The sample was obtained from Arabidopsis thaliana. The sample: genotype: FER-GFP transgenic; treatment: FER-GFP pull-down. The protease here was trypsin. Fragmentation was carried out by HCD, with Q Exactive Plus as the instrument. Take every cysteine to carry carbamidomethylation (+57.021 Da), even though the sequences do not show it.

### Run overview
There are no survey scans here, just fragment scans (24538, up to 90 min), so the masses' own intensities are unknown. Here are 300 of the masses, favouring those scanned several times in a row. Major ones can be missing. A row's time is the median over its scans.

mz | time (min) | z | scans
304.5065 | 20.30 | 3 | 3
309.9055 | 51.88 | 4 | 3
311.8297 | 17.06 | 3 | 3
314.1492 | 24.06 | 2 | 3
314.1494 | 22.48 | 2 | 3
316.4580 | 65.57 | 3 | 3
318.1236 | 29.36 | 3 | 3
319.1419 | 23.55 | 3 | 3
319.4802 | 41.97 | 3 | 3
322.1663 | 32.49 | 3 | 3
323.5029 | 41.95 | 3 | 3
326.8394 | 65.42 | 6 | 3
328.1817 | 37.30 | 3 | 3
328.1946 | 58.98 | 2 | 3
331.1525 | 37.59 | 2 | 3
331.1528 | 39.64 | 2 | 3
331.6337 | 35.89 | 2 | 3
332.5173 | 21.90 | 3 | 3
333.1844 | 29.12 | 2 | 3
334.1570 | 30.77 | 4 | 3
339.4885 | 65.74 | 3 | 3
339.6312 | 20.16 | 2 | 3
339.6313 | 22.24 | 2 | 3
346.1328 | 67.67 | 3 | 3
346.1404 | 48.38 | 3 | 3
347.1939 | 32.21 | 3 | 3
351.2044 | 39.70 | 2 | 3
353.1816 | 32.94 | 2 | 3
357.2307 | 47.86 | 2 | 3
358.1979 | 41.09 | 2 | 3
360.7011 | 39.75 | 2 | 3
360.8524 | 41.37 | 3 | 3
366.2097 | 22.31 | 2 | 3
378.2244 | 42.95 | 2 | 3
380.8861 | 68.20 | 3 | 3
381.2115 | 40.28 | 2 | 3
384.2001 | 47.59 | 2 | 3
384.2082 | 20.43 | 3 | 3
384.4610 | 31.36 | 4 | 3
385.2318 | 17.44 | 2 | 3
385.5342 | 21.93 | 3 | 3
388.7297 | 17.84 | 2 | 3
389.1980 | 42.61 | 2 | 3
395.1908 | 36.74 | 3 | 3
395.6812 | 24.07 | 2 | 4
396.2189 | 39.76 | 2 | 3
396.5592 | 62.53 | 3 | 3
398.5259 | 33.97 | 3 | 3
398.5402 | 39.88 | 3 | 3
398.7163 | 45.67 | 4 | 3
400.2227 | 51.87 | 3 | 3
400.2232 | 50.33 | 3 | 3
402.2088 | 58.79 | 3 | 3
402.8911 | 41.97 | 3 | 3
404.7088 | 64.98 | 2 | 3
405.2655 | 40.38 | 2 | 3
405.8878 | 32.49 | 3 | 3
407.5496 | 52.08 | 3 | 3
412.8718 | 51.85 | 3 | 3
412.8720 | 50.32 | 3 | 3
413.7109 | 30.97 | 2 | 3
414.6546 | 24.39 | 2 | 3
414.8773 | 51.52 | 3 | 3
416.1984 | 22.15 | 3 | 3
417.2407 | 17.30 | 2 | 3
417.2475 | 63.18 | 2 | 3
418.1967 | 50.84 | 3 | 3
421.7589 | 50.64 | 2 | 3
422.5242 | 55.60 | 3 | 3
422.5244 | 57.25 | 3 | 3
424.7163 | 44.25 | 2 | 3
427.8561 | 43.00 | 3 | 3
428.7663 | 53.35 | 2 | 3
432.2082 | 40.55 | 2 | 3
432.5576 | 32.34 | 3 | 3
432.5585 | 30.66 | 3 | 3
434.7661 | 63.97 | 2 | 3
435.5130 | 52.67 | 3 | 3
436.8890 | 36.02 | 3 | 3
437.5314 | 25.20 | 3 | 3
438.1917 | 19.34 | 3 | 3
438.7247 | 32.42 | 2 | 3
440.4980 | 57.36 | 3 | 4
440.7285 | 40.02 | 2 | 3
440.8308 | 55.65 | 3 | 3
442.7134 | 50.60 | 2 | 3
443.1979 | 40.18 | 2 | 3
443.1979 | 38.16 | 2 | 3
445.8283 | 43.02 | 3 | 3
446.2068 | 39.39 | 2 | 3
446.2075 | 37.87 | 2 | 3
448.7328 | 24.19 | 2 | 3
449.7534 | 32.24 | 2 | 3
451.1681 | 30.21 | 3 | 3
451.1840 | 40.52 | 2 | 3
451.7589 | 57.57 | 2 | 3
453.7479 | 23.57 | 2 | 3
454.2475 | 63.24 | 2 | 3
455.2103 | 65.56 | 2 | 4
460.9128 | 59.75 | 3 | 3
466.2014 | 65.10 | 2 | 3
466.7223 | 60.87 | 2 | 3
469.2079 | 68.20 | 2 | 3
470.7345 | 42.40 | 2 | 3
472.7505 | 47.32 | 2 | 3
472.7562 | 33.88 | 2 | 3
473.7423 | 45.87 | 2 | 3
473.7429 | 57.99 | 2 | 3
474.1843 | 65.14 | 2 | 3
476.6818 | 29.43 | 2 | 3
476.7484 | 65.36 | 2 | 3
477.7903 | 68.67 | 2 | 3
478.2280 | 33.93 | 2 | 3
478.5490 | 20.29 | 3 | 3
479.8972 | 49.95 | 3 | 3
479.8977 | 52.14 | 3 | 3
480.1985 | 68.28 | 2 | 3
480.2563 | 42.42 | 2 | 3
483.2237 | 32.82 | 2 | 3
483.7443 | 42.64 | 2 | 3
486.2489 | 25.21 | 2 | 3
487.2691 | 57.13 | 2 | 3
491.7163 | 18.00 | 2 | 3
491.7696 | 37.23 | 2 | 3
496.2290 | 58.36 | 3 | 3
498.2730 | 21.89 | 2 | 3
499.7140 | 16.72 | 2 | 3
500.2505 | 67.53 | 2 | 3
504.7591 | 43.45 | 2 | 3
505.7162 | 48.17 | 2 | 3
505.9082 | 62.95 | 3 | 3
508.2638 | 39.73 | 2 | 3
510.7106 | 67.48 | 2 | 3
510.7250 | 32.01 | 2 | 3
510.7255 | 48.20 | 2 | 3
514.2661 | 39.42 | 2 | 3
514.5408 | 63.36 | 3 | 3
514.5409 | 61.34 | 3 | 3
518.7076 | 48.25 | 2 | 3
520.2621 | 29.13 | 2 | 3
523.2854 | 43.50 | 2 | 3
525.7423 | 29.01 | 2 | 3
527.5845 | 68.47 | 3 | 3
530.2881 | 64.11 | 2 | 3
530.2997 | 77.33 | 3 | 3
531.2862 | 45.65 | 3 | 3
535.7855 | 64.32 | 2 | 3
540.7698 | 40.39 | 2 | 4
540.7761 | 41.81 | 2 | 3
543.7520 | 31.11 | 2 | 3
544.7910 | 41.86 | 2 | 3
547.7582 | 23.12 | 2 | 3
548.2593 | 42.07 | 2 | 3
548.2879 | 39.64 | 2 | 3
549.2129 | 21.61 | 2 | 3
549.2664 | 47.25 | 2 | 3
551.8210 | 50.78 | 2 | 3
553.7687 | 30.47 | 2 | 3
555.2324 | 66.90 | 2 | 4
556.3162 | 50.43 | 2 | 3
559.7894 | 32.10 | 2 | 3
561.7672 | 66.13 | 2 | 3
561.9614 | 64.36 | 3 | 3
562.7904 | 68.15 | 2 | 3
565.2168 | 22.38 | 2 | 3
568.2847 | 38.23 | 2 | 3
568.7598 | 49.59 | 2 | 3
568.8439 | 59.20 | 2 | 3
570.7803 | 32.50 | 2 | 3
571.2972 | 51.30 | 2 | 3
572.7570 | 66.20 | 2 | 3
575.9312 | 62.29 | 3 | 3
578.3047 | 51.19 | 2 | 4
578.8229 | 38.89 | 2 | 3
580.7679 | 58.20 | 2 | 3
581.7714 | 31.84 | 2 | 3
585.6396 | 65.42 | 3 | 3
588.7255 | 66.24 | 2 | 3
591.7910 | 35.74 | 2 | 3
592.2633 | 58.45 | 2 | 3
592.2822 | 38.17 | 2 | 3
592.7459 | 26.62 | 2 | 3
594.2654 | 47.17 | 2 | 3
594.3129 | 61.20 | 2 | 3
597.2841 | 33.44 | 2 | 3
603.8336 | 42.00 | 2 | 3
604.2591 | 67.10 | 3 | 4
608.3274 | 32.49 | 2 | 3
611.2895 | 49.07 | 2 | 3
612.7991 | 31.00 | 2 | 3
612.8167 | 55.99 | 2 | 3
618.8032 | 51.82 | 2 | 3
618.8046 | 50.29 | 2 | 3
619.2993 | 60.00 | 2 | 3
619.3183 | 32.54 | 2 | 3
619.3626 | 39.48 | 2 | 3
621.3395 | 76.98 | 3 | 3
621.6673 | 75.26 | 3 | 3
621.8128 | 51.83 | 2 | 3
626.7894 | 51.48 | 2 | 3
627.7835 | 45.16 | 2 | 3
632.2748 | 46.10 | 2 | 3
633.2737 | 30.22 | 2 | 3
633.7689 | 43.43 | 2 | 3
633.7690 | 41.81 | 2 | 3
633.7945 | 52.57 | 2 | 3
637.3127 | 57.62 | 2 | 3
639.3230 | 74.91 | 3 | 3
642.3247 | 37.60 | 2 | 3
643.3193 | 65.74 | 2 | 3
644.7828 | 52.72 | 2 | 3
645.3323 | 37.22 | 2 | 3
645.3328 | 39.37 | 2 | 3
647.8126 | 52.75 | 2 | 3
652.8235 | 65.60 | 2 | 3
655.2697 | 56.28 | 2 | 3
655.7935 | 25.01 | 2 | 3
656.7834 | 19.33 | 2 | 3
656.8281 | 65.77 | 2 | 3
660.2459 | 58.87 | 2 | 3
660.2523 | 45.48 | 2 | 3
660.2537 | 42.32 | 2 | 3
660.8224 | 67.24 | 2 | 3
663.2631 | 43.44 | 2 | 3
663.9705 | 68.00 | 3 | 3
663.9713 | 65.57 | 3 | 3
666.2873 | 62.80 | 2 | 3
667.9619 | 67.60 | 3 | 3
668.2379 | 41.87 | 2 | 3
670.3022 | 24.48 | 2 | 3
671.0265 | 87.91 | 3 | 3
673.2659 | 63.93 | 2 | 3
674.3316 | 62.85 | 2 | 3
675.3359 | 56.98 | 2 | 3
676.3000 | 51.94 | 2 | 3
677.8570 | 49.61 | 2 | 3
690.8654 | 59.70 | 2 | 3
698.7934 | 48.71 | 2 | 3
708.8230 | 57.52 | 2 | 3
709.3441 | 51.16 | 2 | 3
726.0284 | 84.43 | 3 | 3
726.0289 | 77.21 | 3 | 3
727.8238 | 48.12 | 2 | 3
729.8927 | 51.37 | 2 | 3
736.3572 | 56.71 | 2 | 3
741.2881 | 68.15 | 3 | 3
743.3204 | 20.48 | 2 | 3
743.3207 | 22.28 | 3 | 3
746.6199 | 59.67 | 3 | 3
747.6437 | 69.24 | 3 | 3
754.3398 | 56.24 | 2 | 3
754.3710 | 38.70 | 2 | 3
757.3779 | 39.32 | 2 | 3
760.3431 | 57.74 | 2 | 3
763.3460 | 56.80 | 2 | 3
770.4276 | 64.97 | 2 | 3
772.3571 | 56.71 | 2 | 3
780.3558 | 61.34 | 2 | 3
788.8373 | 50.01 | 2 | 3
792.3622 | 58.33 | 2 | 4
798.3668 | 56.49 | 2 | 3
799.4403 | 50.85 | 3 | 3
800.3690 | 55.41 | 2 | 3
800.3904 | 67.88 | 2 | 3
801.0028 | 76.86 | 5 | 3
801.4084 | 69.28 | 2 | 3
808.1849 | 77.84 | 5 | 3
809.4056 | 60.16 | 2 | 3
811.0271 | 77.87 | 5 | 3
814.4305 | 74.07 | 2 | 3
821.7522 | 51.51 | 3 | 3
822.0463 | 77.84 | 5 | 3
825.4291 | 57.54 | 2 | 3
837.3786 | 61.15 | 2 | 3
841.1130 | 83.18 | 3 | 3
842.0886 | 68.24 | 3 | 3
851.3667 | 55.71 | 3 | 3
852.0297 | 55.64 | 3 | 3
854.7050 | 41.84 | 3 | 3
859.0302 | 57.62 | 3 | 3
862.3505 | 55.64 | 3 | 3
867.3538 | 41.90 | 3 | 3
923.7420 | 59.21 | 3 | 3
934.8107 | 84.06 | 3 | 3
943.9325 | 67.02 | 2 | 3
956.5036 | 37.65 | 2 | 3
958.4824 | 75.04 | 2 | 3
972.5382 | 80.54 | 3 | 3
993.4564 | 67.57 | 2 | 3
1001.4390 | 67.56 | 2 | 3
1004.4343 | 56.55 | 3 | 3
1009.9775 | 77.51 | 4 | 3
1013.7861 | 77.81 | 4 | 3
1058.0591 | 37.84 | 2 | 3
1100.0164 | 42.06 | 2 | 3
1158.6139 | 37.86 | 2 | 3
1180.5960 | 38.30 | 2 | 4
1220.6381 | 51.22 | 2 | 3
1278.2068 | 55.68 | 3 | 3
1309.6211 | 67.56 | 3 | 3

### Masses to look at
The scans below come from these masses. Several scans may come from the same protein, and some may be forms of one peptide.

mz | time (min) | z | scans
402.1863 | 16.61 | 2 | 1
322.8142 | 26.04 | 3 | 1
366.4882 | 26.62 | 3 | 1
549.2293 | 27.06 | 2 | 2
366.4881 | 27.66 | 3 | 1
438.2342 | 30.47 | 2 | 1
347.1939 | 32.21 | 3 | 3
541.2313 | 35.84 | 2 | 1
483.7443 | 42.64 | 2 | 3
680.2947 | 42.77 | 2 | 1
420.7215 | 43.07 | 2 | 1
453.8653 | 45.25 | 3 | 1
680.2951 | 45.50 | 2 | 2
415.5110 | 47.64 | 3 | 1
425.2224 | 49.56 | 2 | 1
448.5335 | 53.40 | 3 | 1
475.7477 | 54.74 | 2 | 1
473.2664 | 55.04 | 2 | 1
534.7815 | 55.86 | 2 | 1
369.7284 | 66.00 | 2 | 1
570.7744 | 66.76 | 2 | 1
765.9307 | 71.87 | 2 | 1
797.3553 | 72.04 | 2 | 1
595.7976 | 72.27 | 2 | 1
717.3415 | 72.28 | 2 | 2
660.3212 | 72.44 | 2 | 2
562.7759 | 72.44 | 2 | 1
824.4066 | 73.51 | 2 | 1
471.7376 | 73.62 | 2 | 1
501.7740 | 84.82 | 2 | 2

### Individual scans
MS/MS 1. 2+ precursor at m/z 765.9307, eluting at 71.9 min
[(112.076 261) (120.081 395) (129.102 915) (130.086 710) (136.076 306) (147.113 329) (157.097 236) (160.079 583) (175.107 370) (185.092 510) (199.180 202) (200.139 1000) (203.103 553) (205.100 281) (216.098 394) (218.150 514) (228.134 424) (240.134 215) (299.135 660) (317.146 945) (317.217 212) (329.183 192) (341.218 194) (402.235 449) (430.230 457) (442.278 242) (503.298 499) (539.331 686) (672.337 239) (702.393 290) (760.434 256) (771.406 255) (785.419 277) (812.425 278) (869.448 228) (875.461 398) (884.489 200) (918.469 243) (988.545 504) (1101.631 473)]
Best match: TTNILLDEKWVAK
Probability correct: 99%
Peaks accounted for: 147.113 = y1 +K, 218.150 = y2 +A, 317.217 = y3 +V, 503.298 = y4 +W, 760.434 = y6 +EK, 875.461 = y7 +D, 988.545 = y8 +L, 1101.631 = y9 +L, 203.103 = b2 +TT, 317.146 = b3 +N, 430.230 = b4 +I, 129.102 = y1-H2O, 130.086 = y1-NH3, 200.139 = y2-H2O, 185.092 = b2-H2O, 299.135 = b3-H2O, 175.107 = a2, 402.235 = a4, 216.098 = int(TN), 228.134 = int(NI), 329.183 = int(TNI), 341.218 = int(NIL)

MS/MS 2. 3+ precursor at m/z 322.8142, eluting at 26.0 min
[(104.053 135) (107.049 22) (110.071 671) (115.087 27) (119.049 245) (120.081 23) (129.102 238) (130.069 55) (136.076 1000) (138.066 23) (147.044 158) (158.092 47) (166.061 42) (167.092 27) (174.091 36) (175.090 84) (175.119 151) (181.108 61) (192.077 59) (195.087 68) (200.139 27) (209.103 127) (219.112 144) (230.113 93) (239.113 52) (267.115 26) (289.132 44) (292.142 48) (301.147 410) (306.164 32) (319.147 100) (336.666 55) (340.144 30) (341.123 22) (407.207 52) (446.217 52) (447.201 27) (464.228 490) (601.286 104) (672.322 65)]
Best match: YMAHGTMR
Probability correct: 99%
Peaks accounted for: 175.119 = y1 +R, 407.207 = y3 +TM, 464.228 = y4 +G, 601.286 = y5 +H, 301.147 = y5 2+, 672.322 = y6 +A, 336.666 = y6 2+, 158.092 = y1-NH3, 289.132 = y2-NH3, 446.217 = y4-H2O, 447.201 = y4-NH3, 292.142 = y5-H2O 2+, 267.115 = a2, 167.092 = int(HG-CO), 181.108 = int(AH-CO), 195.087 = int(HG), 209.103 = int(AH), 340.144 = int(MAH), 104.053 = immonium M, 110.071 = immonium H, 136.076 = immonium Y

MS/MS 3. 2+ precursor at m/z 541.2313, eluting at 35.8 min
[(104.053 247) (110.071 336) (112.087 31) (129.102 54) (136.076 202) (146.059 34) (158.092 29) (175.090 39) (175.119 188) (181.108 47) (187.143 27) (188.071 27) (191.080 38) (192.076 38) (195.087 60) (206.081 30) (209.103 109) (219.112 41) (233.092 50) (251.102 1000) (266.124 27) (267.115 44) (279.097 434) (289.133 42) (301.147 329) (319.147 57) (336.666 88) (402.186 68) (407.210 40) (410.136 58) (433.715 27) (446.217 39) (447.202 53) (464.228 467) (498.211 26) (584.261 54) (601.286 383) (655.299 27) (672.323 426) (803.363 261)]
Against scan 2, this peptide measures about 115.03 Da heavier. The peaks in common include that scan's y1, y3, y4, y5, y5 2+, y6 and y6 2+.
Best match: DYMAHGTMR
Probability correct: 99%
Peaks accounted for: 175.119 = y1 +R, 407.210 = y3 +TM, 464.228 = y4 +G, 601.286 = y5 +H, 301.147 = y5 2+, 672.323 = y6 +A, 336.666 = y6 2+, 803.363 = y7 +M, 402.186 = y7 2+, 279.097 = b2 +DY, 410.136 = b3 +M, 158.092 = y1-NH3, 289.133 = y2-NH3, 446.217 = y4-H2O, 447.202 = y4-NH3, 584.261 = y5-NH3, 655.299 = y6-NH3, 251.102 = a2, 181.108 = int(AH-CO), 195.087 = int(HG), 209.103 = int(AH), 266.124 = int(AHG), 104.053 = immonium M, 110.071 = immonium H, 112.087 = immonium R-NH3, 136.076 = immonium Y

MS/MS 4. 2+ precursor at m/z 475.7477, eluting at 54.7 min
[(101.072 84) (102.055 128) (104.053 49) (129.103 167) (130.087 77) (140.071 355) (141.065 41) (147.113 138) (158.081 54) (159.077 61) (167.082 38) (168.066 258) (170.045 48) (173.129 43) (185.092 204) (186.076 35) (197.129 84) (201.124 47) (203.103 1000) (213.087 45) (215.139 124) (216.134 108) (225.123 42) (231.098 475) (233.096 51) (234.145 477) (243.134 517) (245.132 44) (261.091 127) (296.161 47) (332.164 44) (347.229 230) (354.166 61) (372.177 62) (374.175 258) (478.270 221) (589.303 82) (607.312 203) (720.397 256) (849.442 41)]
Best match: TEIEMLSK
Probability correct: 95%
Close rivals: TELEMLSK - 5%
Leucine and isoleucine cannot be told apart here.
Peaks accounted for, assuming the first: 147.113 = y1 +K, 234.145 = y2 +S, 347.229 = y3 +L, 478.270 = y4 +M, 607.312 = y5 +E, 720.397 = y6 +I, 849.442 = y7 +E, 231.098 = b2 +TE, 129.103 = y1-H2O, 130.087 = y1-NH3, 216.134 = y2-H2O, 589.303 = y5-H2O, 213.087 = b2-H2O, 203.103 = a2, 173.129 = int(LS-CO), 201.124 = int(LS), 215.139 = int(EI-CO), 225.123 = int(EI-H2O), 233.096 = int(EM-CO), 243.134 = int(EI), 245.132 = int(ML), 261.091 = int(EM), 332.164 = int(MLS), 354.166 = int(EIE-H2O), 372.177 = int(EIE), 374.175 = int(IEM), 102.055 = immonium E, 104.053 = immonium M

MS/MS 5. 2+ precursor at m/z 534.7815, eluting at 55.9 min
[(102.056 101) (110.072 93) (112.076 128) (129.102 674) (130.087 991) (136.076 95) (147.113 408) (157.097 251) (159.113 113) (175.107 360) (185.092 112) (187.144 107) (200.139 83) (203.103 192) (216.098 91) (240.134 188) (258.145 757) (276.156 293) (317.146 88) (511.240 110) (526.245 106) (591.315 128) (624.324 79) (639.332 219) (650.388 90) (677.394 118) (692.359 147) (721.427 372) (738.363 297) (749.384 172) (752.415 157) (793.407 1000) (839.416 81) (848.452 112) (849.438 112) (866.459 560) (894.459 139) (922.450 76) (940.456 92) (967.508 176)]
Relative to scan 1, this peptide measures about 462.30 Da lighter. The peaks in common include that scan's b2, b3 and y1. Shifted by that mass: that scan's y8 to 526.245 (y4 here), y9 to 639.332 (y5 here).
Best match: TTNILLDEK with a sodium ion in place of a proton (+21.982 Da); the site is not settled
Probability correct: 90%
Peaks accounted for: 147.113 = y1 +K, 276.156 = y2 +E, 526.245 = y4 +LD(+21.98), 639.332 = y5 +L, 752.415 = y6 +I, 866.459 = y7 +N, 967.508 = y8 +T, 203.103 = b2 +TT, 317.146 = b3 +N, 793.407 = b7, 922.450 = b8 +E, 129.102 = y1-H2O, 130.087 = y1-NH3, 258.145 = y2-H2O, 848.452 = y7-H2O, 849.438 = y7-NH3, 185.092 = b2-H2O, 175.107 = a2, 894.459 = a8, 216.098 = int(TN), 102.056 = immonium E

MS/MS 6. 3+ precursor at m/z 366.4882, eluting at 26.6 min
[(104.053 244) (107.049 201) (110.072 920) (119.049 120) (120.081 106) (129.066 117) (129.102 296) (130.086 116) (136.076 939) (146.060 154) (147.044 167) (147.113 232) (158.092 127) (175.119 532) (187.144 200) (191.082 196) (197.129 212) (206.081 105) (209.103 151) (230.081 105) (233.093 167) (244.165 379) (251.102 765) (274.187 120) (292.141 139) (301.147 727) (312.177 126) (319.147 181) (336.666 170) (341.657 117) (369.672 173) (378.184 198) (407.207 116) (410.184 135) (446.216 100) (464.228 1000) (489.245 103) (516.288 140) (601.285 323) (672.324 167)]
Against scan 3, this peptide measures about 15.99 Da heavier. The peaks in common include that scan's y1, y3, y4, y5, y5 2+, y6 and y6 2+. Shifted by that mass, divided by the ion's charge: scan 3's y7 2+ to 410.184.
Best match: DYM(+15.99)AHGTMR
Probability correct: 99%
Peaks accounted for: 175.119 = y1 +R, 407.207 = y3 +TM, 464.228 = y4 +G, 601.285 = y5 +H, 301.147 = y5 2+, 672.324 = y6 +A, 336.666 = y6 2+, 410.184 = y7 2+ +M(+15.99), 158.092 = y1-NH3, 446.216 = y4-H2O, 292.141 = y5-H2O 2+, 378.184 = y7-CH4SO 2+, 251.102 = a2, 209.103 = int(AH), 233.093 = int(TM), 104.053 = immonium M, 110.072 = immonium H, 136.076 = immonium Y

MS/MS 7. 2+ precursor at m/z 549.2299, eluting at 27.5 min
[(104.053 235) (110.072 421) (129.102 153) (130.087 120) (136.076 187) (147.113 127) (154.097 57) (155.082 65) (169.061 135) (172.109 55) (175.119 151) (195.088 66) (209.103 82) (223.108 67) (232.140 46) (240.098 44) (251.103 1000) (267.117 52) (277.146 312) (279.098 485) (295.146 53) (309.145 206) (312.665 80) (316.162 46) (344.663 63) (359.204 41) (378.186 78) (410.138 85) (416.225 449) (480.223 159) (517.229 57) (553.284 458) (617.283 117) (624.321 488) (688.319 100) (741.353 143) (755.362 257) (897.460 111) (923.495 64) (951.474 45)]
Relative to scan 3, the neutral mass is about 16.00 Da heavier. Recurring here: that scan's b2, b3 and y1. Shifted by that mass, divided by the ion's charge: that scan's y4 to 480.223, y5 to 617.283, y5 2+ to 309.145, y6 to 688.319, y6 2+ to 344.663.
Best match: DYMAHGTM(+15.99)R
Probability correct: 99%
Peaks accounted for: 175.119 = y1 +R, 480.223 = y4 +GTM(+15.99), 617.283 = y5 +H, 309.145 = y5 2+, 688.319 = y6 +A, 344.663 = y6 2+, 279.098 = b2 +DY, 410.138 = b3 +M, 359.204 = y3-CH4SO, 416.225 = y4-CH4SO, 553.284 = y5-CH4SO, 277.146 = y5-CH4SO 2+, 624.321 = y6-CH4SO, 312.665 = y6-CH4SO 2+, 755.362 = y7-CH4SO, 251.103 = a2, 517.229 = precursor-CH4SO 2+, 195.088 = int(HG), 209.103 = int(AH), 104.053 = immonium M, 110.072 = immonium H, 136.076 = immonium Y

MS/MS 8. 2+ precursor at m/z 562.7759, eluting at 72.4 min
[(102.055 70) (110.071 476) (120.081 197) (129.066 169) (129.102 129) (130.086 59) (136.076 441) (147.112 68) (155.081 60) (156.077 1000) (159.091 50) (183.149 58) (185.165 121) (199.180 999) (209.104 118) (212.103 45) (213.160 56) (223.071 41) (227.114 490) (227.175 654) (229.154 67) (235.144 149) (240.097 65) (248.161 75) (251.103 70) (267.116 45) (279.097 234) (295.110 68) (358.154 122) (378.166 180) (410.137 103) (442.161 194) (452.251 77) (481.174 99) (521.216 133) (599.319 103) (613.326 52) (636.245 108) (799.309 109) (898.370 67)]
Best match: ILVYDYMAH
Probability correct: 99%
Peaks accounted for: 156.077 = y1 +H, 227.114 = y2 +A, 358.154 = y3 +M, 521.216 = y4 +Y, 636.245 = y5 +D, 799.309 = y6 +Y, 898.370 = y7 +V, 227.175 = b2 +IL, 209.104 = y2-H2O, 199.180 = a2, 185.165 = int(LV-CO), 213.160 = int(LV), 251.103 = int(YD-CO), 267.116 = int(YM-CO), 279.097 = int(YD), 295.110 = int(YM), 378.166 = int(VYD), 410.137 = int(DYM), 442.161 = int(YDY), 481.174 = int(DYMA), 110.071 = immonium H, 136.076 = immonium Y

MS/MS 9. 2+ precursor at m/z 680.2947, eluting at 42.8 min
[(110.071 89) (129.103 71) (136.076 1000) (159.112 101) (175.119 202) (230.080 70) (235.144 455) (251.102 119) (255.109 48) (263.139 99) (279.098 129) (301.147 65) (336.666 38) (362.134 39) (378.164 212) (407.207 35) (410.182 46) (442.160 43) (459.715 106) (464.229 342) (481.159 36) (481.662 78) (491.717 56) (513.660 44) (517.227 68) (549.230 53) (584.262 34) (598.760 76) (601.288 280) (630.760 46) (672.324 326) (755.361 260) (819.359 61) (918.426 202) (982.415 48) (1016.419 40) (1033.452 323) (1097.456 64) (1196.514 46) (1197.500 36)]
Against scan 6, the neutral mass is about 262.13 Da heavier. The peaks in common include scan 6's y1, y3, y4, y5, y5 2+, y6, y6 2+ and y7 2+.
Best match: VYDYM(+15.99)AHGTMR
Probability correct: 99%
Peaks accounted for: 175.119 = y1 +R, 407.207 = y3 +TM, 464.229 = y4 +G, 601.288 = y5 +H, 301.147 = y5 2+, 672.324 = y6 +A, 336.666 = y6 2+, 819.359 = y7 +M(+15.99), 410.182 = y7 2+, 982.415 = y8 +Y, 491.717 = y8 2+, 1097.456 = y9 +D, 549.230 = y9 2+, 630.760 = y10 2+ +Y, 263.139 = b2 +VY, 378.164 = b3 +D, 584.262 = y5-NH3, 755.361 = y7-CH4SO, 918.426 = y8-CH4SO, 459.715 = y8-CH4SO 2+, 1033.452 = y9-CH4SO, 517.227 = y9-CH4SO 2+, 1196.514 = y10-CH4SO, 598.760 = y10-CH4SO 2+, 235.144 = a2, 251.102 = int(YD-CO), 279.098 = int(YD), 442.160 = int(YDY), 110.071 = immonium H, 136.076 = immonium Y

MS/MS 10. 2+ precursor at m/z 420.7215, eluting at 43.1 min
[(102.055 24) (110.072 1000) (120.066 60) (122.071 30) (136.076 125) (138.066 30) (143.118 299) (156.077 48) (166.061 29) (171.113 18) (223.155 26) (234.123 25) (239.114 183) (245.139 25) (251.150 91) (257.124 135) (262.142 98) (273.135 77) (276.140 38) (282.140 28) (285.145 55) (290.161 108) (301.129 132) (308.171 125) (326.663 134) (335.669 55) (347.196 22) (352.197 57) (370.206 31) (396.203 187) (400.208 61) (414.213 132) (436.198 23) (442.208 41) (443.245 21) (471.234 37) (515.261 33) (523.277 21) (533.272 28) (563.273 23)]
Best match: GLHYLHT
Probability correct: 98%
Peaks accounted for: 120.066 = y1 +T, 257.124 = y2 +H, 370.206 = y3 +L, 533.272 = y4 +Y, 335.669 = y5 2+ +H, 171.113 = b2 +GL, 308.171 = b3 +H, 471.234 = b4 +Y, 102.055 = y1-H2O, 239.114 = y2-H2O, 352.197 = y3-H2O, 515.261 = y4-H2O, 326.663 = y5-H2O 2+, 290.161 = b3-H2O, 143.118 = a2, 223.155 = int(LH-CO), 251.150 = int(LH), 273.135 = int(HY-CO), 301.129 = int(HY), 414.213 = int(LHY), 110.072 = immonium H, 136.076 = immonium Y

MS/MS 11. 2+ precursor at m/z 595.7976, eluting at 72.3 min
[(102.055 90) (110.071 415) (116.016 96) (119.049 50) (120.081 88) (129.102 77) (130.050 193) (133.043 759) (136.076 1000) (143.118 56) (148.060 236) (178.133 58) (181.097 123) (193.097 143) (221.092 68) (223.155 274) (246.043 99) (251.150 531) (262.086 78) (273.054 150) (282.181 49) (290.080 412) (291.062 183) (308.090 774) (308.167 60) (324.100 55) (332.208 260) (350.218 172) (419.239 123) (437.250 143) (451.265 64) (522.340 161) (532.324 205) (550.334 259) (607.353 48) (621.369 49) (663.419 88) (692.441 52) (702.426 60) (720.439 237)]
Best match: HLVSLIGYCE
Probability correct: 99%
Peaks accounted for: 148.060 = y1 +E, 308.090 = y2 +C, 251.150 = b2 +HL, 350.218 = b3 +V, 437.250 = b4 +S, 550.334 = b5 +L, 663.419 = b6 +I, 720.439 = b7 +G, 130.050 = y1-H2O, 290.080 = y2-H2O, 419.239 = b4-H2O, 532.324 = b5-H2O, 702.426 = b7-H2O, 223.155 = a2, 522.340 = a5, 692.441 = a7, 193.097 = int(GY-CO), 221.092 = int(GY), 324.100 = int(YC), 102.055 = immonium E, 110.071 = immonium H, 133.043 = immonium C(cam), 136.076 = immonium Y

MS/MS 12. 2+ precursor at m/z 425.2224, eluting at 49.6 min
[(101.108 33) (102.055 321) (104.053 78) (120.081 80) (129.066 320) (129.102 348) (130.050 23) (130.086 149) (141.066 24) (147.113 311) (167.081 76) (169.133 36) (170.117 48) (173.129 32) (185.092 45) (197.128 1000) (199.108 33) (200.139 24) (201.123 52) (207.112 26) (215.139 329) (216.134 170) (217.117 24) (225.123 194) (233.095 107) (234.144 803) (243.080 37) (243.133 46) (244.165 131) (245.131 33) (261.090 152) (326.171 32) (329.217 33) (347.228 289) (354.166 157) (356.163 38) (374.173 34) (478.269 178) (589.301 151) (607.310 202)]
Compared with scan 4, the neutral mass is about 101.05 Da lighter. The peaks in common include scan 4's y1, y2, y3, y4 and y5.
Best match: EIEMLSK
Probability correct: 75%
Close rivals: ELEMLSK - 20%
Leucine and isoleucine cannot be told apart here.
Peaks accounted for, assuming the first: 147.113 = y1 +K, 234.144 = y2 +S, 347.228 = y3 +L, 478.269 = y4 +M, 607.310 = y5 +E, 243.133 = b2 +EI, 129.102 = y1-H2O, 130.086 = y1-NH3, 216.134 = y2-H2O, 217.117 = y2-NH3, 329.217 = y3-H2O, 589.301 = y5-H2O, 225.123 = b2-H2O, 354.166 = b3-H2O, 102.055 = a1, 215.139 = a2, 173.129 = int(LS-CO), 201.123 = int(LS), 233.095 = int(EM-CO), 243.080 = int(EM-H2O), 245.131 = int(ML), 261.090 = int(EM), 356.163 = int(IEM-H2O), 374.173 = int(IEM), 101.108 = immonium K, 104.053 = immonium M

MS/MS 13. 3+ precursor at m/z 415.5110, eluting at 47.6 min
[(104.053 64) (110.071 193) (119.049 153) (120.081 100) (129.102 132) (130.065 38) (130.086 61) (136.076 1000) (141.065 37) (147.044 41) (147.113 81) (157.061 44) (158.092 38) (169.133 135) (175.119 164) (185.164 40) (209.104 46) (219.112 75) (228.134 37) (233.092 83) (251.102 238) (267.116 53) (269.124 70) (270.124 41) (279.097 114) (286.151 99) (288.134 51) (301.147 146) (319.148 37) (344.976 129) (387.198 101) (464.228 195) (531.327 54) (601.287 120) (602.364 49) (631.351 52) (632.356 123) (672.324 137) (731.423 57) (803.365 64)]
Compared with scan 3, the neutral mass is about 163.06 Da heavier. Shared peaks include that scan's y1, y4, y5, y5 2+, y6 and y7.
Best match: YDYMAHGTMR
Probability correct: 99%
Peaks accounted for: 175.119 = y1 +R, 464.228 = y4 +GTM, 601.287 = y5 +H, 301.147 = y5 2+, 672.324 = y6 +A, 803.365 = y7 +M, 279.097 = b2 +YD, 158.092 = y1-NH3, 251.102 = a2, 209.104 = int(AH), 104.053 = immonium M, 110.071 = immonium H, 136.076 = immonium Y

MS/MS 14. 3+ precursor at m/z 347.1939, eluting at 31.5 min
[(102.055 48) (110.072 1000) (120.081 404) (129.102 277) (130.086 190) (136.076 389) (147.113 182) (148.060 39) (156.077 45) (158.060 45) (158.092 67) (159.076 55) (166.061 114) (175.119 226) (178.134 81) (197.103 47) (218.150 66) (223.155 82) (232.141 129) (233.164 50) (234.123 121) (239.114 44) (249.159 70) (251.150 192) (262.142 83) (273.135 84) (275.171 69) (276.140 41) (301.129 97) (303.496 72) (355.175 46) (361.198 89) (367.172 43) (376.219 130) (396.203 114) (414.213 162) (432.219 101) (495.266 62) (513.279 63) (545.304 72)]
Best match: LHYLHTGAK
Probability correct: 99%
Peaks accounted for: 147.113 = y1 +K, 218.150 = y2 +A, 275.171 = y3 +G, 376.219 = y4 +T, 513.279 = y5 +H, 251.150 = b2 +LH, 414.213 = b3 +Y, 129.102 = y1-H2O, 130.086 = y1-NH3, 495.266 = y5-H2O, 396.203 = b3-H2O, 223.155 = a2, 159.076 = int(TG), 239.114 = int(HT), 273.135 = int(HY-CO), 301.129 = int(HY), 367.172 = int(HTGA), 110.072 = immonium H, 136.076 = immonium Y

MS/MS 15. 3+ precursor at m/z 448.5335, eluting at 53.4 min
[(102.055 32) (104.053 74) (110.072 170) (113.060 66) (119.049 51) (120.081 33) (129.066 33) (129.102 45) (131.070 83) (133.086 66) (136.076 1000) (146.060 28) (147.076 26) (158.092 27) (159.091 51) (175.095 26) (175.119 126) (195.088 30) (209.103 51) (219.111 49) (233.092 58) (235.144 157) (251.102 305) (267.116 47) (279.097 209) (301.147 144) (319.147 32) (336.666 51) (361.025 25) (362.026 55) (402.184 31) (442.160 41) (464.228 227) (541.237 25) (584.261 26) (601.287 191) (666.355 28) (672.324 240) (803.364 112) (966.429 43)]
Compared with scan 9, the neutral mass is about 16.00 Da lighter. The peaks in common include scan 9's y1, y4, y5, y5 2+, y6 and y6 2+. Shifted by that mass, divided by the ion's charge: scan 9's y7 to 803.364, y7 2+ to 402.184, y8 to 966.429.
Best match: VYDYMAHGTMR
Probability correct: 99%
Peaks accounted for: 175.119 = y1 +R, 464.228 = y4 +GTM, 601.287 = y5 +H, 301.147 = y5 2+, 672.324 = y6 +A, 336.666 = y6 2+, 803.364 = y7 +M, 402.184 = y7 2+, 966.429 = y8 +Y, 158.092 = y1-NH3, 584.261 = y5-NH3, 235.144 = a2, 195.088 = int(HG), 209.103 = int(AH), 251.102 = int(YD-CO), 279.097 = int(YD), 442.160 = int(YDY), 104.053 = immonium M, 110.072 = immonium H, 136.076 = immonium Y

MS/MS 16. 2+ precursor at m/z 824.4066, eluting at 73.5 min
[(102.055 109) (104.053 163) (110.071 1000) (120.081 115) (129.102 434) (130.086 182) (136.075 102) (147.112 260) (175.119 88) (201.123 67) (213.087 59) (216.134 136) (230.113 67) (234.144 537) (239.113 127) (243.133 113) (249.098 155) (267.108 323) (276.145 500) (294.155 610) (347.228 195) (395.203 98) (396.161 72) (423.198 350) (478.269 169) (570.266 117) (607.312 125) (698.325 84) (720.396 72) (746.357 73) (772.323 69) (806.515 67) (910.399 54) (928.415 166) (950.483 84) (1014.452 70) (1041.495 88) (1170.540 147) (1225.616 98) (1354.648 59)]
Against scan 4, this peptide measures about 697.32 Da heavier. The peaks in common include that scan's y1, y2, y3, y4, y5 and y6. Shifted by that mass: scan 4's b2 to 928.415 (b8 here).
Best match: GVHEFQTEIEMLSK
Probability correct: 99%
Peaks accounted for: 147.112 = y1 +K, 234.144 = y2 +S, 347.228 = y3 +L, 478.269 = y4 +M, 607.312 = y5 +E, 720.396 = y6 +I, 950.483 = y8 +TE, 1225.616 = y10 +FQ, 1354.648 = y11 +E, 746.357 = y12 2+ +H, 294.155 = b3 +GVH, 423.198 = b4 +E, 570.266 = b5 +F, 698.325 = b6 +Q, 928.415 = b8 +TE, 1041.495 = b9 +I, 1170.540 = b10 +E, 130.086 = y1-NH3, 216.134 = y2-H2O, 276.145 = b3-H2O, 910.399 = b8-H2O, 129.102 = a2, 395.203 = a4, 201.123 = int(LS), 230.113 = int(QT), 239.113 = int(HE-CO), 243.133 = int(EI), 249.098 = int(HE-H2O), 267.108 = int(HE), 102.055 = immonium E, 104.053 = immonium M, 110.071 = immonium H, 120.081 = immonium F

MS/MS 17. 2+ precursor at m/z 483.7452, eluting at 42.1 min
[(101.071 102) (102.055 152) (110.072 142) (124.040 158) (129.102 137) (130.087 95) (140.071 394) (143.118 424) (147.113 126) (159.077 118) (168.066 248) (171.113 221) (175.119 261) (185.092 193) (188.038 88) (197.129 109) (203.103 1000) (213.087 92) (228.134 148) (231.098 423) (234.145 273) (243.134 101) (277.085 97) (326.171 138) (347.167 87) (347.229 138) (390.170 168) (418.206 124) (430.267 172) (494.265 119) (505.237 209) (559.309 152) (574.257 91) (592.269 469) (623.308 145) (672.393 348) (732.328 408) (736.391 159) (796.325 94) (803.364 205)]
Relative to scan 4, the neutral mass is about 16.00 Da heavier. Shared peaks include that scan's b2, y1, y2 and y3. Shifted by that mass: that scan's y4 to 494.265, y5 to 623.308, y6 to 736.391.
Best match: TEIEM(+15.99)LSK
Probability correct: 95%
Close rivals: TELEM(+15.99)LSK - 5%
Leucine and isoleucine cannot be told apart here.
Peaks accounted for, assuming the first: 147.113 = y1 +K, 234.145 = y2 +S, 347.229 = y3 +L, 494.265 = y4 +M(+15.99), 623.308 = y5 +E, 736.391 = y6 +I, 231.098 = b2 +TE, 129.102 = y1-H2O, 130.087 = y1-NH3, 430.267 = y4-CH4SO, 559.309 = y5-CH4SO, 672.393 = y6-CH4SO, 213.087 = b2-H2O, 326.171 = b3-H2O, 203.103 = a2, 390.170 = int(IEM(+15.99)), 102.055 = immonium E

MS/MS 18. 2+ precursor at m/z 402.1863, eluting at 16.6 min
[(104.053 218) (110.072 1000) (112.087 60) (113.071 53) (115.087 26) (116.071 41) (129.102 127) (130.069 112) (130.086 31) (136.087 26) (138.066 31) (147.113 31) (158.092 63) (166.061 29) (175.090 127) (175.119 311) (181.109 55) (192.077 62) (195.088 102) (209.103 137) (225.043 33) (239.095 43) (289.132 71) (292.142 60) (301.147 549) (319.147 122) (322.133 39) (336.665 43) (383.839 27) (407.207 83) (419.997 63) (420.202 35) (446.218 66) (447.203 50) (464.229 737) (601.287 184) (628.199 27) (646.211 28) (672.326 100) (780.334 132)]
Relative to scan 2, this peptide measures about 163.06 Da lighter. Shared peaks include that scan's y1, y3, y4, y5, y5 2+, y6 and y6 2+.
Best match: MAHGTMR
Probability correct: 99%
Peaks accounted for: 175.119 = y1 +R, 407.207 = y3 +TM, 464.229 = y4 +G, 601.287 = y5 +H, 301.147 = y5 2+, 672.326 = y6 +A, 336.665 = y6 2+, 158.092 = y1-NH3, 289.132 = y2-NH3, 446.218 = y4-H2O, 447.203 = y4-NH3, 292.142 = y5-H2O 2+, 322.133 = b3-H2O, 175.090 = a2, 181.109 = int(AH-CO), 195.088 = int(HG), 209.103 = int(AH), 104.053 = immonium M, 110.072 = immonium H, 112.087 = immonium R-NH3

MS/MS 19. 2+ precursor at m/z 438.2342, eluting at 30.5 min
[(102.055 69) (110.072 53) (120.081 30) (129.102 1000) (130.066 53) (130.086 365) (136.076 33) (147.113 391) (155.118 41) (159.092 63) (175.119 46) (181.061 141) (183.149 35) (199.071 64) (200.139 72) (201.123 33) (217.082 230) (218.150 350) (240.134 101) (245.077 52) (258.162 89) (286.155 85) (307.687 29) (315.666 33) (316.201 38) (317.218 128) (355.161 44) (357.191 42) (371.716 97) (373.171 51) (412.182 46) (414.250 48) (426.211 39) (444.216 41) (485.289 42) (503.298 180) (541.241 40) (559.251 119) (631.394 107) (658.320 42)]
Compared with scan 1, the neutral mass is about 655.39 Da lighter. Recurring here: that scan's y1, y2, y3 and y4.
Best match: DEKWVAK
Probability correct: 99%
Peaks accounted for: 147.113 = y1 +K, 218.150 = y2 +A, 317.218 = y3 +V, 503.298 = y4 +W, 631.394 = y5 +K, 316.201 = y5 2+, 245.077 = b2 +DE, 373.171 = b3 +K, 559.251 = b4 +W, 658.320 = b5 +V, 129.102 = y1-H2O, 130.086 = y1-NH3, 200.139 = y2-H2O, 201.123 = y2-NH3, 485.289 = y4-H2O, 307.687 = y5-NH3 2+, 371.716 = y6-H2O 2+, 355.161 = b3-H2O, 541.241 = b4-H2O, 217.082 = a2, 258.162 = int(WV-CO), 286.155 = int(WV), 357.191 = int(WVA), 414.250 = int(KWV), 102.055 = immonium E, 159.092 = immonium W

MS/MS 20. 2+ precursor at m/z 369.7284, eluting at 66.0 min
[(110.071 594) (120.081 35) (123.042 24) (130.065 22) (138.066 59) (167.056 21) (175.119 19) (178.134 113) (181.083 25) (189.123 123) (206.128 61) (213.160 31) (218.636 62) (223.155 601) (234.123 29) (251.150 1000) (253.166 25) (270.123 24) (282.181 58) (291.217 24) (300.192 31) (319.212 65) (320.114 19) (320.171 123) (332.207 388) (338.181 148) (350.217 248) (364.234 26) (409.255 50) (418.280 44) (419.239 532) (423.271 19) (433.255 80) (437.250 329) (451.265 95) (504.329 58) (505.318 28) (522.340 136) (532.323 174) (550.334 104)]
Against scan 11, the neutral mass is about 452.14 Da lighter. The peaks in common include that scan's b2, b3, b4 and b5.
Best match: HLVSLIG
Probability correct: 90%
Peaks accounted for: 189.123 = y2 +IG, 251.150 = b2 +HL, 350.217 = b3 +V, 437.250 = b4 +S, 550.334 = b5 +L, 419.239 = b4-H2O, 532.323 = b5-H2O, 223.155 = a2, 409.255 = a4, 522.340 = a5, 213.160 = int(LV), 282.181 = int(LVS-H2O), 300.192 = int(LVS), 110.071 = immonium H

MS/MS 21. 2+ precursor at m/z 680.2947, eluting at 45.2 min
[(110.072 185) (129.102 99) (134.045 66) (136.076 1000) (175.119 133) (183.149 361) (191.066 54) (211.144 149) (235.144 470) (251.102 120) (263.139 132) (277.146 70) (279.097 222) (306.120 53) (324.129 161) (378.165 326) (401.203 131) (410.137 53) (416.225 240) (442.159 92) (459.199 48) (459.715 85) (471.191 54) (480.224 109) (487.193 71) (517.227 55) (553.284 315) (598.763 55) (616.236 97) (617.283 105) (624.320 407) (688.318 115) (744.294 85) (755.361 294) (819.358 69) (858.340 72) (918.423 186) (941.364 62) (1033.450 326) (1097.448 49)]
Same precursor as scan 9, but 2 min later. A modification may sit on another residue here, which would move the fragments between the two sites. Recurring here: that scan's b2, b3, y1, y7 and y9.
Best match: VYDYMAHGTM(+15.99)R
Probability correct: 99%
Peaks accounted for: 175.119 = y1 +R, 480.224 = y4 +GTM(+15.99), 617.283 = y5 +H, 688.318 = y6 +A, 819.358 = y7 +M, 1097.448 = y9 +DY, 263.139 = b2 +VY, 378.165 = b3 +D, 416.225 = y4-CH4SO, 553.284 = y5-CH4SO, 624.320 = y6-CH4SO, 755.361 = y7-CH4SO, 918.423 = y8-CH4SO, 1033.450 = y9-CH4SO, 235.144 = a2, 410.137 = int(DYM), 442.159 = int(YDY), 110.072 = immonium H, 136.076 = immonium Y

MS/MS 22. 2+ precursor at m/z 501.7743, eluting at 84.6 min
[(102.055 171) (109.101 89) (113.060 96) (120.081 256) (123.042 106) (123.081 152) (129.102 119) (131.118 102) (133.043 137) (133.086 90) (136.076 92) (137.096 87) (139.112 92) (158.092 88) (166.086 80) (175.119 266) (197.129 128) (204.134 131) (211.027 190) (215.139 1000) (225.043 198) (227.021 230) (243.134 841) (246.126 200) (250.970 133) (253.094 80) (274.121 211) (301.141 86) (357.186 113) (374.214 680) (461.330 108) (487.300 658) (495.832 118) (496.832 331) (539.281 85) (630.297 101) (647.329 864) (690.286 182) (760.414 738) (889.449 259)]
Best match: LEICIGAAR
Probability correct: 99%
Peaks accounted for: 175.119 = y1 +R, 374.214 = y4 +GAA, 487.300 = y5 +I, 647.329 = y6 +C, 760.414 = y7 +I, 889.449 = y8 +E, 243.134 = b2 +LE, 158.092 = y1-NH3, 357.186 = y4-NH3, 630.297 = y6-NH3, 215.139 = a2, 246.126 = int(IC-CO), 274.121 = int(IC), 102.055 = immonium E, 133.043 = immonium C(cam)

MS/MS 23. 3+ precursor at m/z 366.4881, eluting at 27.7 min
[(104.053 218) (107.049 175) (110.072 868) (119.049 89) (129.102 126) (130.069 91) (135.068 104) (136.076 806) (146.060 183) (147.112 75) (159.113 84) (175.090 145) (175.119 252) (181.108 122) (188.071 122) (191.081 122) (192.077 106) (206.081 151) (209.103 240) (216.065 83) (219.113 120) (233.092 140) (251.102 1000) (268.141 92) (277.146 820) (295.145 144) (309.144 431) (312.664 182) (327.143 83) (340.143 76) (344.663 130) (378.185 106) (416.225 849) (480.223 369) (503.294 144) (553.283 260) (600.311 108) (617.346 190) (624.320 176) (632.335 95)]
The same neutral mass as scan 7, in a different charge state and at about the same time. The peaks in common include that scan's y1, y4, y5 2+ and y6 2+.
Best match: DYMAHGTM(+15.99)R
Probability correct: 98%
Peaks accounted for: 175.119 = y1 +R, 480.223 = y4 +GTM(+15.99), 309.144 = y5 2+ +H, 344.663 = y6 2+ +A, 416.225 = y4-CH4SO, 553.283 = y5-CH4SO, 277.146 = y5-CH4SO 2+, 624.320 = y6-CH4SO, 312.664 = y6-CH4SO 2+, 251.102 = a2, 181.108 = int(AH-CO), 209.103 = int(AH), 340.143 = int(MAH), 104.053 = immonium M, 110.072 = immonium H, 136.076 = immonium Y

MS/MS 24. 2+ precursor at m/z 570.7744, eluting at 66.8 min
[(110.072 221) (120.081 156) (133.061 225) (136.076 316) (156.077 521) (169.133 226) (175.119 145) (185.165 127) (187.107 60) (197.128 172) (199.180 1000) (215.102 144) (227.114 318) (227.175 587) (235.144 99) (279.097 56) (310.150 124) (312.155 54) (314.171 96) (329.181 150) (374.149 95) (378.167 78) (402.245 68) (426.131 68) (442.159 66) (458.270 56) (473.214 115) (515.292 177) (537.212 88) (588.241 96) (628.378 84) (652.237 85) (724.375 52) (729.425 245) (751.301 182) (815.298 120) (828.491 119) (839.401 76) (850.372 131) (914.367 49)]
Relative to scan 8, this peptide measures about 16.00 Da heavier. Recurring here: that scan's b2, y1 and y2. Shifted by that mass: scan 8's y3 to 374.149, y4 to 537.212, y5 to 652.237, y6 to 815.298, y7 to 914.367.
Best match: ILVYDYM(+15.99)AH
Probability correct: 99%
Peaks accounted for: 156.077 = y1 +H, 227.114 = y2 +A, 374.149 = y3 +M(+15.99), 537.212 = y4 +Y, 652.237 = y5 +D, 815.298 = y6 +Y, 914.367 = y7 +V, 227.175 = b2 +IL, 310.150 = y3-CH4SO, 473.214 = y4-CH4SO, 588.241 = y5-CH4SO, 751.301 = y6-CH4SO, 850.372 = y7-CH4SO, 199.180 = a2, 279.097 = int(YD), 378.167 = int(VYD), 426.131 = int(DYM(+15.99)), 442.159 = int(YDY), 110.072 = immonium H, 136.076 = immonium Y

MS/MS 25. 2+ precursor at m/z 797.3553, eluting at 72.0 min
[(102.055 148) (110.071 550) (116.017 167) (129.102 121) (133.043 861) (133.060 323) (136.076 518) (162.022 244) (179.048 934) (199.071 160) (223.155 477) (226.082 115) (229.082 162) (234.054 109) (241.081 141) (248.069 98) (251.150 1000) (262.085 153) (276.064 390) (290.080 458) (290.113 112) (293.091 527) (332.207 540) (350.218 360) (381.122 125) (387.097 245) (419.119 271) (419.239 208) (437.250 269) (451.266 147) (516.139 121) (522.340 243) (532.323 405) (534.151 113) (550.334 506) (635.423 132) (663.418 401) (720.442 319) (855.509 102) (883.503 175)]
Compared with scan 11, this peptide measures about 403.12 Da heavier. Recurring here: that scan's b2, b3, b4, b5, b6 and b7.
Best match: HLVSLIGYCEENC
Probability correct: 99%
Peaks accounted for: 179.048 = y1 +C, 293.091 = y2 +N, 251.150 = b2 +HL, 350.218 = b3 +V, 437.250 = b4 +S, 550.334 = b5 +L, 663.418 = b6 +I, 720.442 = b7 +G, 883.503 = b8 +Y, 276.064 = y2-NH3, 534.151 = y4-NH3, 419.239 = b4-H2O, 532.323 = b5-H2O, 223.155 = a2, 522.340 = a5, 635.423 = a6, 855.509 = a8, 262.085 = int(CE-CO), 290.080 = int(CE), 381.122 = int(GYC), 419.119 = int(CEE), 102.055 = immonium E, 110.071 = immonium H, 133.043 = immonium C(cam), 136.076 = immonium Y

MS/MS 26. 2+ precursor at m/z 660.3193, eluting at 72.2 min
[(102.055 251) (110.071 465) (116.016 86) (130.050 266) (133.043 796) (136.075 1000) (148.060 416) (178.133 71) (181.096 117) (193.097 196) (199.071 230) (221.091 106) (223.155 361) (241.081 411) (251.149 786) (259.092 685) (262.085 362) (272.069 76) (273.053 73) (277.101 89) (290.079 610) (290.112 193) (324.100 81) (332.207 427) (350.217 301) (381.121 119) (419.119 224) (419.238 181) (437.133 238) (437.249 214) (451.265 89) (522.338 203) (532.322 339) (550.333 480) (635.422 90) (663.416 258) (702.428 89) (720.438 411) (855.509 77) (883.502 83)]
Compared with scan 11, the neutral mass is about 129.04 Da heavier. The peaks in common include scan 11's b2, b3, b4, b5, b6, b7 and y1. Moved by the same mass: that scan's y2 to 437.133 (y3 here).
Best match: HLVSLIGYCEE
Probability correct: 99%
Peaks accounted for: 148.060 = y1 +E, 277.101 = y2 +E, 437.133 = y3 +C, 251.149 = b2 +HL, 350.217 = b3 +V, 437.249 = b4 +S, 550.333 = b5 +L, 663.416 = b6 +I, 720.438 = b7 +G, 883.502 = b8 +Y, 130.050 = y1-H2O, 259.092 = y2-H2O, 419.119 = y3-H2O, 419.238 = b4-H2O, 532.322 = b5-H2O, 702.428 = b7-H2O, 223.155 = a2, 522.338 = a5, 635.422 = a6, 855.509 = a8, 193.097 = int(GY-CO), 221.091 = int(GY), 262.085 = int(CE-CO), 272.069 = int(CE-H2O), 290.079 = int(CE), 324.100 = int(YC), 381.121 = int(GYC), 102.055 = immonium E, 110.071 = immonium H, 133.043 = immonium C(cam), 136.075 = immonium Y

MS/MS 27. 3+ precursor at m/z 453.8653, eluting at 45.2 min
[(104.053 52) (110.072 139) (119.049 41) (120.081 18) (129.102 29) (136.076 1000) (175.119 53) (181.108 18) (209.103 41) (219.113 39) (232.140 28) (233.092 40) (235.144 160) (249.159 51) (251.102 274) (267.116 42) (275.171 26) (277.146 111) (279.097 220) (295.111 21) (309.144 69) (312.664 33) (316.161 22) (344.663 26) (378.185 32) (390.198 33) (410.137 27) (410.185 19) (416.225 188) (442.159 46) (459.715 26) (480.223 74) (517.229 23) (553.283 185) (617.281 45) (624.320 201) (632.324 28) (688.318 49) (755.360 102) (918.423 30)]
Same neutral mass as scan 21, in a different charge state and at about the same time. The peaks in common include that scan's y1, y4, y5 and y6.
Best match: VYDYMAHGTM(+15.99)R
Probability correct: 85%
Close rivals: other - 15%
Peaks accounted for: 175.119 = y1 +R, 480.223 = y4 +GTM(+15.99), 617.281 = y5 +H, 309.144 = y5 2+, 688.318 = y6 +A, 344.663 = y6 2+, 410.185 = y7 2+ +M, 416.225 = y4-CH4SO, 553.283 = y5-CH4SO, 277.146 = y5-CH4SO 2+, 624.320 = y6-CH4SO, 312.664 = y6-CH4SO 2+, 755.360 = y7-CH4SO, 378.185 = y7-CH4SO 2+, 918.423 = y8-CH4SO, 235.144 = a2, 181.108 = int(AH-CO), 209.103 = int(AH), 251.102 = int(YD-CO), 267.116 = int(YM-CO), 279.097 = int(YD), 295.111 = int(YM), 410.137 = int(DYM), 442.159 = int(YDY), 104.053 = immonium M, 110.072 = immonium H, 136.076 = immonium Y

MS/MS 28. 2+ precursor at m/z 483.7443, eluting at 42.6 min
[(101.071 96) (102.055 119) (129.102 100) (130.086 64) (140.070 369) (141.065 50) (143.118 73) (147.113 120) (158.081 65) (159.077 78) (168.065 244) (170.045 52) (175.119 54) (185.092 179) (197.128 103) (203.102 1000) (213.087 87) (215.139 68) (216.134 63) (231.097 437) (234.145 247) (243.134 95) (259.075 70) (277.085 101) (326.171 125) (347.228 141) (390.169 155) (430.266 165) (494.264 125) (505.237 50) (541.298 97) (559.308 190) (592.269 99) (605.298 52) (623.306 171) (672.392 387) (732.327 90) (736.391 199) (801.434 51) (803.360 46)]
The same precursor as scan 17. Shared peaks include that scan's b2, y1, y2, y3, y4, y5 and y6.
Best match: TEIEM(+15.99)LSK
Probability correct: 95%
Close rivals: TELEM(+15.99)LSK - 5%
Leucine and isoleucine cannot be told apart here.
Peaks accounted for, assuming the first: 147.113 = y1 +K, 234.145 = y2 +S, 347.228 = y3 +L, 494.264 = y4 +M(+15.99), 623.306 = y5 +E, 736.391 = y6 +I, 231.097 = b2 +TE, 129.102 = y1-H2O, 130.086 = y1-NH3, 216.134 = y2-H2O, 430.266 = y4-CH4SO, 559.308 = y5-CH4SO, 605.298 = y5-H2O, 672.392 = y6-CH4SO, 801.434 = y7-CH4SO, 213.087 = b2-H2O, 326.171 = b3-H2O, 203.102 = a2, 215.139 = int(EI-CO), 243.134 = int(EI), 259.075 = int(EM(+15.99)-H2O), 277.085 = int(EM(+15.99)), 390.169 = int(IEM(+15.99)), 102.055 = immonium E

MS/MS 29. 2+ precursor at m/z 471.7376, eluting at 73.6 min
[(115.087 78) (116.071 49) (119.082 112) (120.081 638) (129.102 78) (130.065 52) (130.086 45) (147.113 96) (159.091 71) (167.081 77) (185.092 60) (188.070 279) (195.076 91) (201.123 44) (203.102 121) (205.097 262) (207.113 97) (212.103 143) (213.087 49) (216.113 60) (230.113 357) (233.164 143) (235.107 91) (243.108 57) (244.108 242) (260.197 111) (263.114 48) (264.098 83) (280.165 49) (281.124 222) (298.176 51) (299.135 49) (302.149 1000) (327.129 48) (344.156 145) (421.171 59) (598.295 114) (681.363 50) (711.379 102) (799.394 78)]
Best match: TQNPSLPW
Probability correct: 95%
Peaks accounted for: 205.097 = y1 +W, 302.149 = y2 +P, 230.113 = b2 +TQ, 344.156 = b3 +N, 212.103 = b2-H2O, 213.087 = b2-NH3, 327.129 = b3-NH3, 280.165 = int(PSL-H2O), 281.124 = int(NPS-H2O), 298.176 = int(PSL), 299.135 = int(NPS), 159.091 = immonium W

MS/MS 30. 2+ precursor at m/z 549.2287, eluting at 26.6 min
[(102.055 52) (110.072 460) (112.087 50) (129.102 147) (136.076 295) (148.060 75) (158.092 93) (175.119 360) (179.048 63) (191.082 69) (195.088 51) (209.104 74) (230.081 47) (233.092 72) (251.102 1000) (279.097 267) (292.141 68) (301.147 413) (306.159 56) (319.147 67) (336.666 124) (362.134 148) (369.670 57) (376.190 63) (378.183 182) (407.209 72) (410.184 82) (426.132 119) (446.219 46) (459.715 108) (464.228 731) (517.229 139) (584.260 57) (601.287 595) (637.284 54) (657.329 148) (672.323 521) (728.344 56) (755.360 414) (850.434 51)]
The same neutral mass as scan 6, in a different charge state and at about the same time. Shared peaks include that scan's y1, y3, y4, y5, y5 2+, y6, y6 2+ and y7 2+.
Best match: DYM(+15.99)AHGTMR
Probability correct: 99%
Peaks accounted for: 175.119 = y1 +R, 306.159 = y2 +M, 407.209 = y3 +T, 464.228 = y4 +G, 601.287 = y5 +H, 301.147 = y5 2+, 672.323 = y6 +A, 336.666 = y6 2+, 410.184 = y7 2+ +M(+15.99), 279.097 = b2 +DY, 426.132 = b3 +M(+15.99), 158.092 = y1-NH3, 446.219 = y4-H2O, 584.260 = y5-NH3, 292.141 = y5-H2O 2+, 755.360 = y7-CH4SO, 378.183 = y7-CH4SO 2+, 362.134 = b3-CH4SO, 251.102 = a2, 517.229 = precursor-CH4SO 2+, 195.088 = int(HG), 209.104 = int(AH), 110.072 = immonium H, 112.087 = immonium R-NH3, 136.076 = immonium Y

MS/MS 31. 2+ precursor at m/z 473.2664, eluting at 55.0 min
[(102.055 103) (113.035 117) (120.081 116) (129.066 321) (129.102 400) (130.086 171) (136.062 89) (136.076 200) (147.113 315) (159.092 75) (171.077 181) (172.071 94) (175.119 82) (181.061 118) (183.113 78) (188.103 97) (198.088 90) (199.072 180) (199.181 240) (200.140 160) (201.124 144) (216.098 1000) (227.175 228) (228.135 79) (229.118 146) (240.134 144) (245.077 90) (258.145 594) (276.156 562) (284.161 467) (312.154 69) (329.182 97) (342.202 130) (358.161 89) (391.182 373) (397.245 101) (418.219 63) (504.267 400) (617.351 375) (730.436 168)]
Best match: TNILLDEK
Probability correct: 99%
Peaks accounted for: 147.113 = y1 +K, 276.156 = y2 +E, 391.182 = y3 +D, 504.267 = y4 +L, 617.351 = y5 +L, 730.436 = y6 +I, 216.098 = b2 +TN, 329.182 = b3 +I, 129.102 = y1-H2O, 130.086 = y1-NH3, 258.145 = y2-H2O, 198.088 = b2-H2O, 199.072 = b2-NH3, 312.154 = b3-NH3, 188.103 = a2, 199.181 = int(IL-CO), 200.140 = int(NI-CO), 201.124 = int(LD-CO), 227.175 = int(IL), 228.135 = int(NI), 229.118 = int(LD), 245.077 = int(DE), 342.202 = int(LLD), 358.161 = int(LDE), 102.055 = immonium E

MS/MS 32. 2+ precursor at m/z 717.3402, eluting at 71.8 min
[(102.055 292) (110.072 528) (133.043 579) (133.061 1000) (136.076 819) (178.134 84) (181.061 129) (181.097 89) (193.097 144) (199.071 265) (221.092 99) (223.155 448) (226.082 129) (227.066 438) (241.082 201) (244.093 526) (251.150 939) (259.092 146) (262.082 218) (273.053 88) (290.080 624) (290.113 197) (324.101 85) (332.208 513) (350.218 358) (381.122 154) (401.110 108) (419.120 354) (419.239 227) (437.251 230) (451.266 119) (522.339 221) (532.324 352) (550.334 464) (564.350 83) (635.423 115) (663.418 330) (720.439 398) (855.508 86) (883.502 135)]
Against scan 26, the neutral mass is about 114.04 Da heavier. Shared peaks include that scan's b2, b3, b4, b5, b6, b7 and b8.
Best match: HLVSLIGYCEEN
Probability correct: 99%
Peaks accounted for: 133.061 = y1 +N, 251.150 = b2 +HL, 350.218 = b3 +V, 437.251 = b4 +S, 550.334 = b5 +L, 663.418 = b6 +I, 720.439 = b7 +G, 883.502 = b8 +Y, 244.093 = y2-H2O, 419.239 = b4-H2O, 532.324 = b5-H2O, 223.155 = a2, 522.339 = a5, 635.423 = a6, 855.508 = a8, 193.097 = int(GY-CO), 221.092 = int(GY), 241.082 = int(EE-H2O), 259.092 = int(EE), 290.080 = int(CE), 324.101 = int(YC), 381.122 = int(GYC), 401.110 = int(CEE-H2O), 419.120 = int(CEE), 102.055 = immonium E, 110.072 = immonium H, 133.043 = immonium C(cam), 136.076 = immonium Y

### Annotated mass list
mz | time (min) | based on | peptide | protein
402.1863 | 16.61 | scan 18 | MAHGTMR | FER
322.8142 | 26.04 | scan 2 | YMAHGTMR | FER
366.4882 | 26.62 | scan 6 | DYM(+15.99)AHGTMR | FER
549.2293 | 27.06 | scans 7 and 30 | DYM(+15.99)AHGTMR | FER
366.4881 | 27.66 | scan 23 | DYMAHGTM(+15.99)R | FER
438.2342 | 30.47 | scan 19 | DEKWVAK | FER
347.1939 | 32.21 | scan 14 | LHYLHTGAK | FER (or a close relative)
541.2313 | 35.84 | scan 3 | DYMAHGTMR | FER
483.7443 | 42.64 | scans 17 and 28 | TEIEM(+15.99)LSK | FER (or a close relative)
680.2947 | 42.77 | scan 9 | VYDYM(+15.99)AHGTMR | FER
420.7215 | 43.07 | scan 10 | GLHYLHT | FER (or a close relative)
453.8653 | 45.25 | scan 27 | VYDYMAHGTM(+15.99)R | FER
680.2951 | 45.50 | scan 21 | VYDYMAHGTM(+15.99)R | FER
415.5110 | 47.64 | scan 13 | YDYMAHGTMR | FER
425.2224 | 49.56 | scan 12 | EIEMLSK (I or L uncertain) | FER (or a close relative)
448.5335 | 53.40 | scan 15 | VYDYMAHGTMR | FER
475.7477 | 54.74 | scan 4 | TEIEMLSK | FER (or a close relative)
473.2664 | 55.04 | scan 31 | TNILLDEK | FER (or a close relative)
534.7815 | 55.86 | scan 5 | TTNILLDEK with a sodium ion in place of a proton (+21.982 Da); the site is not settled | FER (or a close relative)
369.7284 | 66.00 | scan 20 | HLVSLIG | FER (or a close relative)
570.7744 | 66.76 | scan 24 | ILVYDYM(+15.99)AH | FER
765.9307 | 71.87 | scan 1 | TTNILLDEKWVAK | FER
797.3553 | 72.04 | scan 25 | HLVSLIGYCEENC | FER
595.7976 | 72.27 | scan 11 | HLVSLIGYCE | FER
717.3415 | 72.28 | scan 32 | HLVSLIGYCEEN | FER
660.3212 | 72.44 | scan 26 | HLVSLIGYCEE | FER
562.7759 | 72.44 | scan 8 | ILVYDYMAH | FER
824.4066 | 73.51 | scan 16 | GVHEFQTEIEMLSK | FER
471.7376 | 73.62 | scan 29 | TQNPSLPW | FER
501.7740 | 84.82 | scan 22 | LEICIGAAR | FER (or a close relative)

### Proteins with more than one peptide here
- Scans 1, 2, 3, 4, 5, 6, 7, 8, 9, 10, 11, 12, 13, 14, 15, 16, 17, 18, 19, 20, 21, 22, 23, 24, 25, 26, 27, 28, 29, 30, 31 and 32: 22 peptides of Receptor-like protein kinase FERONIA (FER, Q9SCZ4). These scans cover residues 574-587, 592-604, 607-619, 625-632, 636-654 and 664-676 of its 895 residues. 8 of the peptides could also come from a close relative.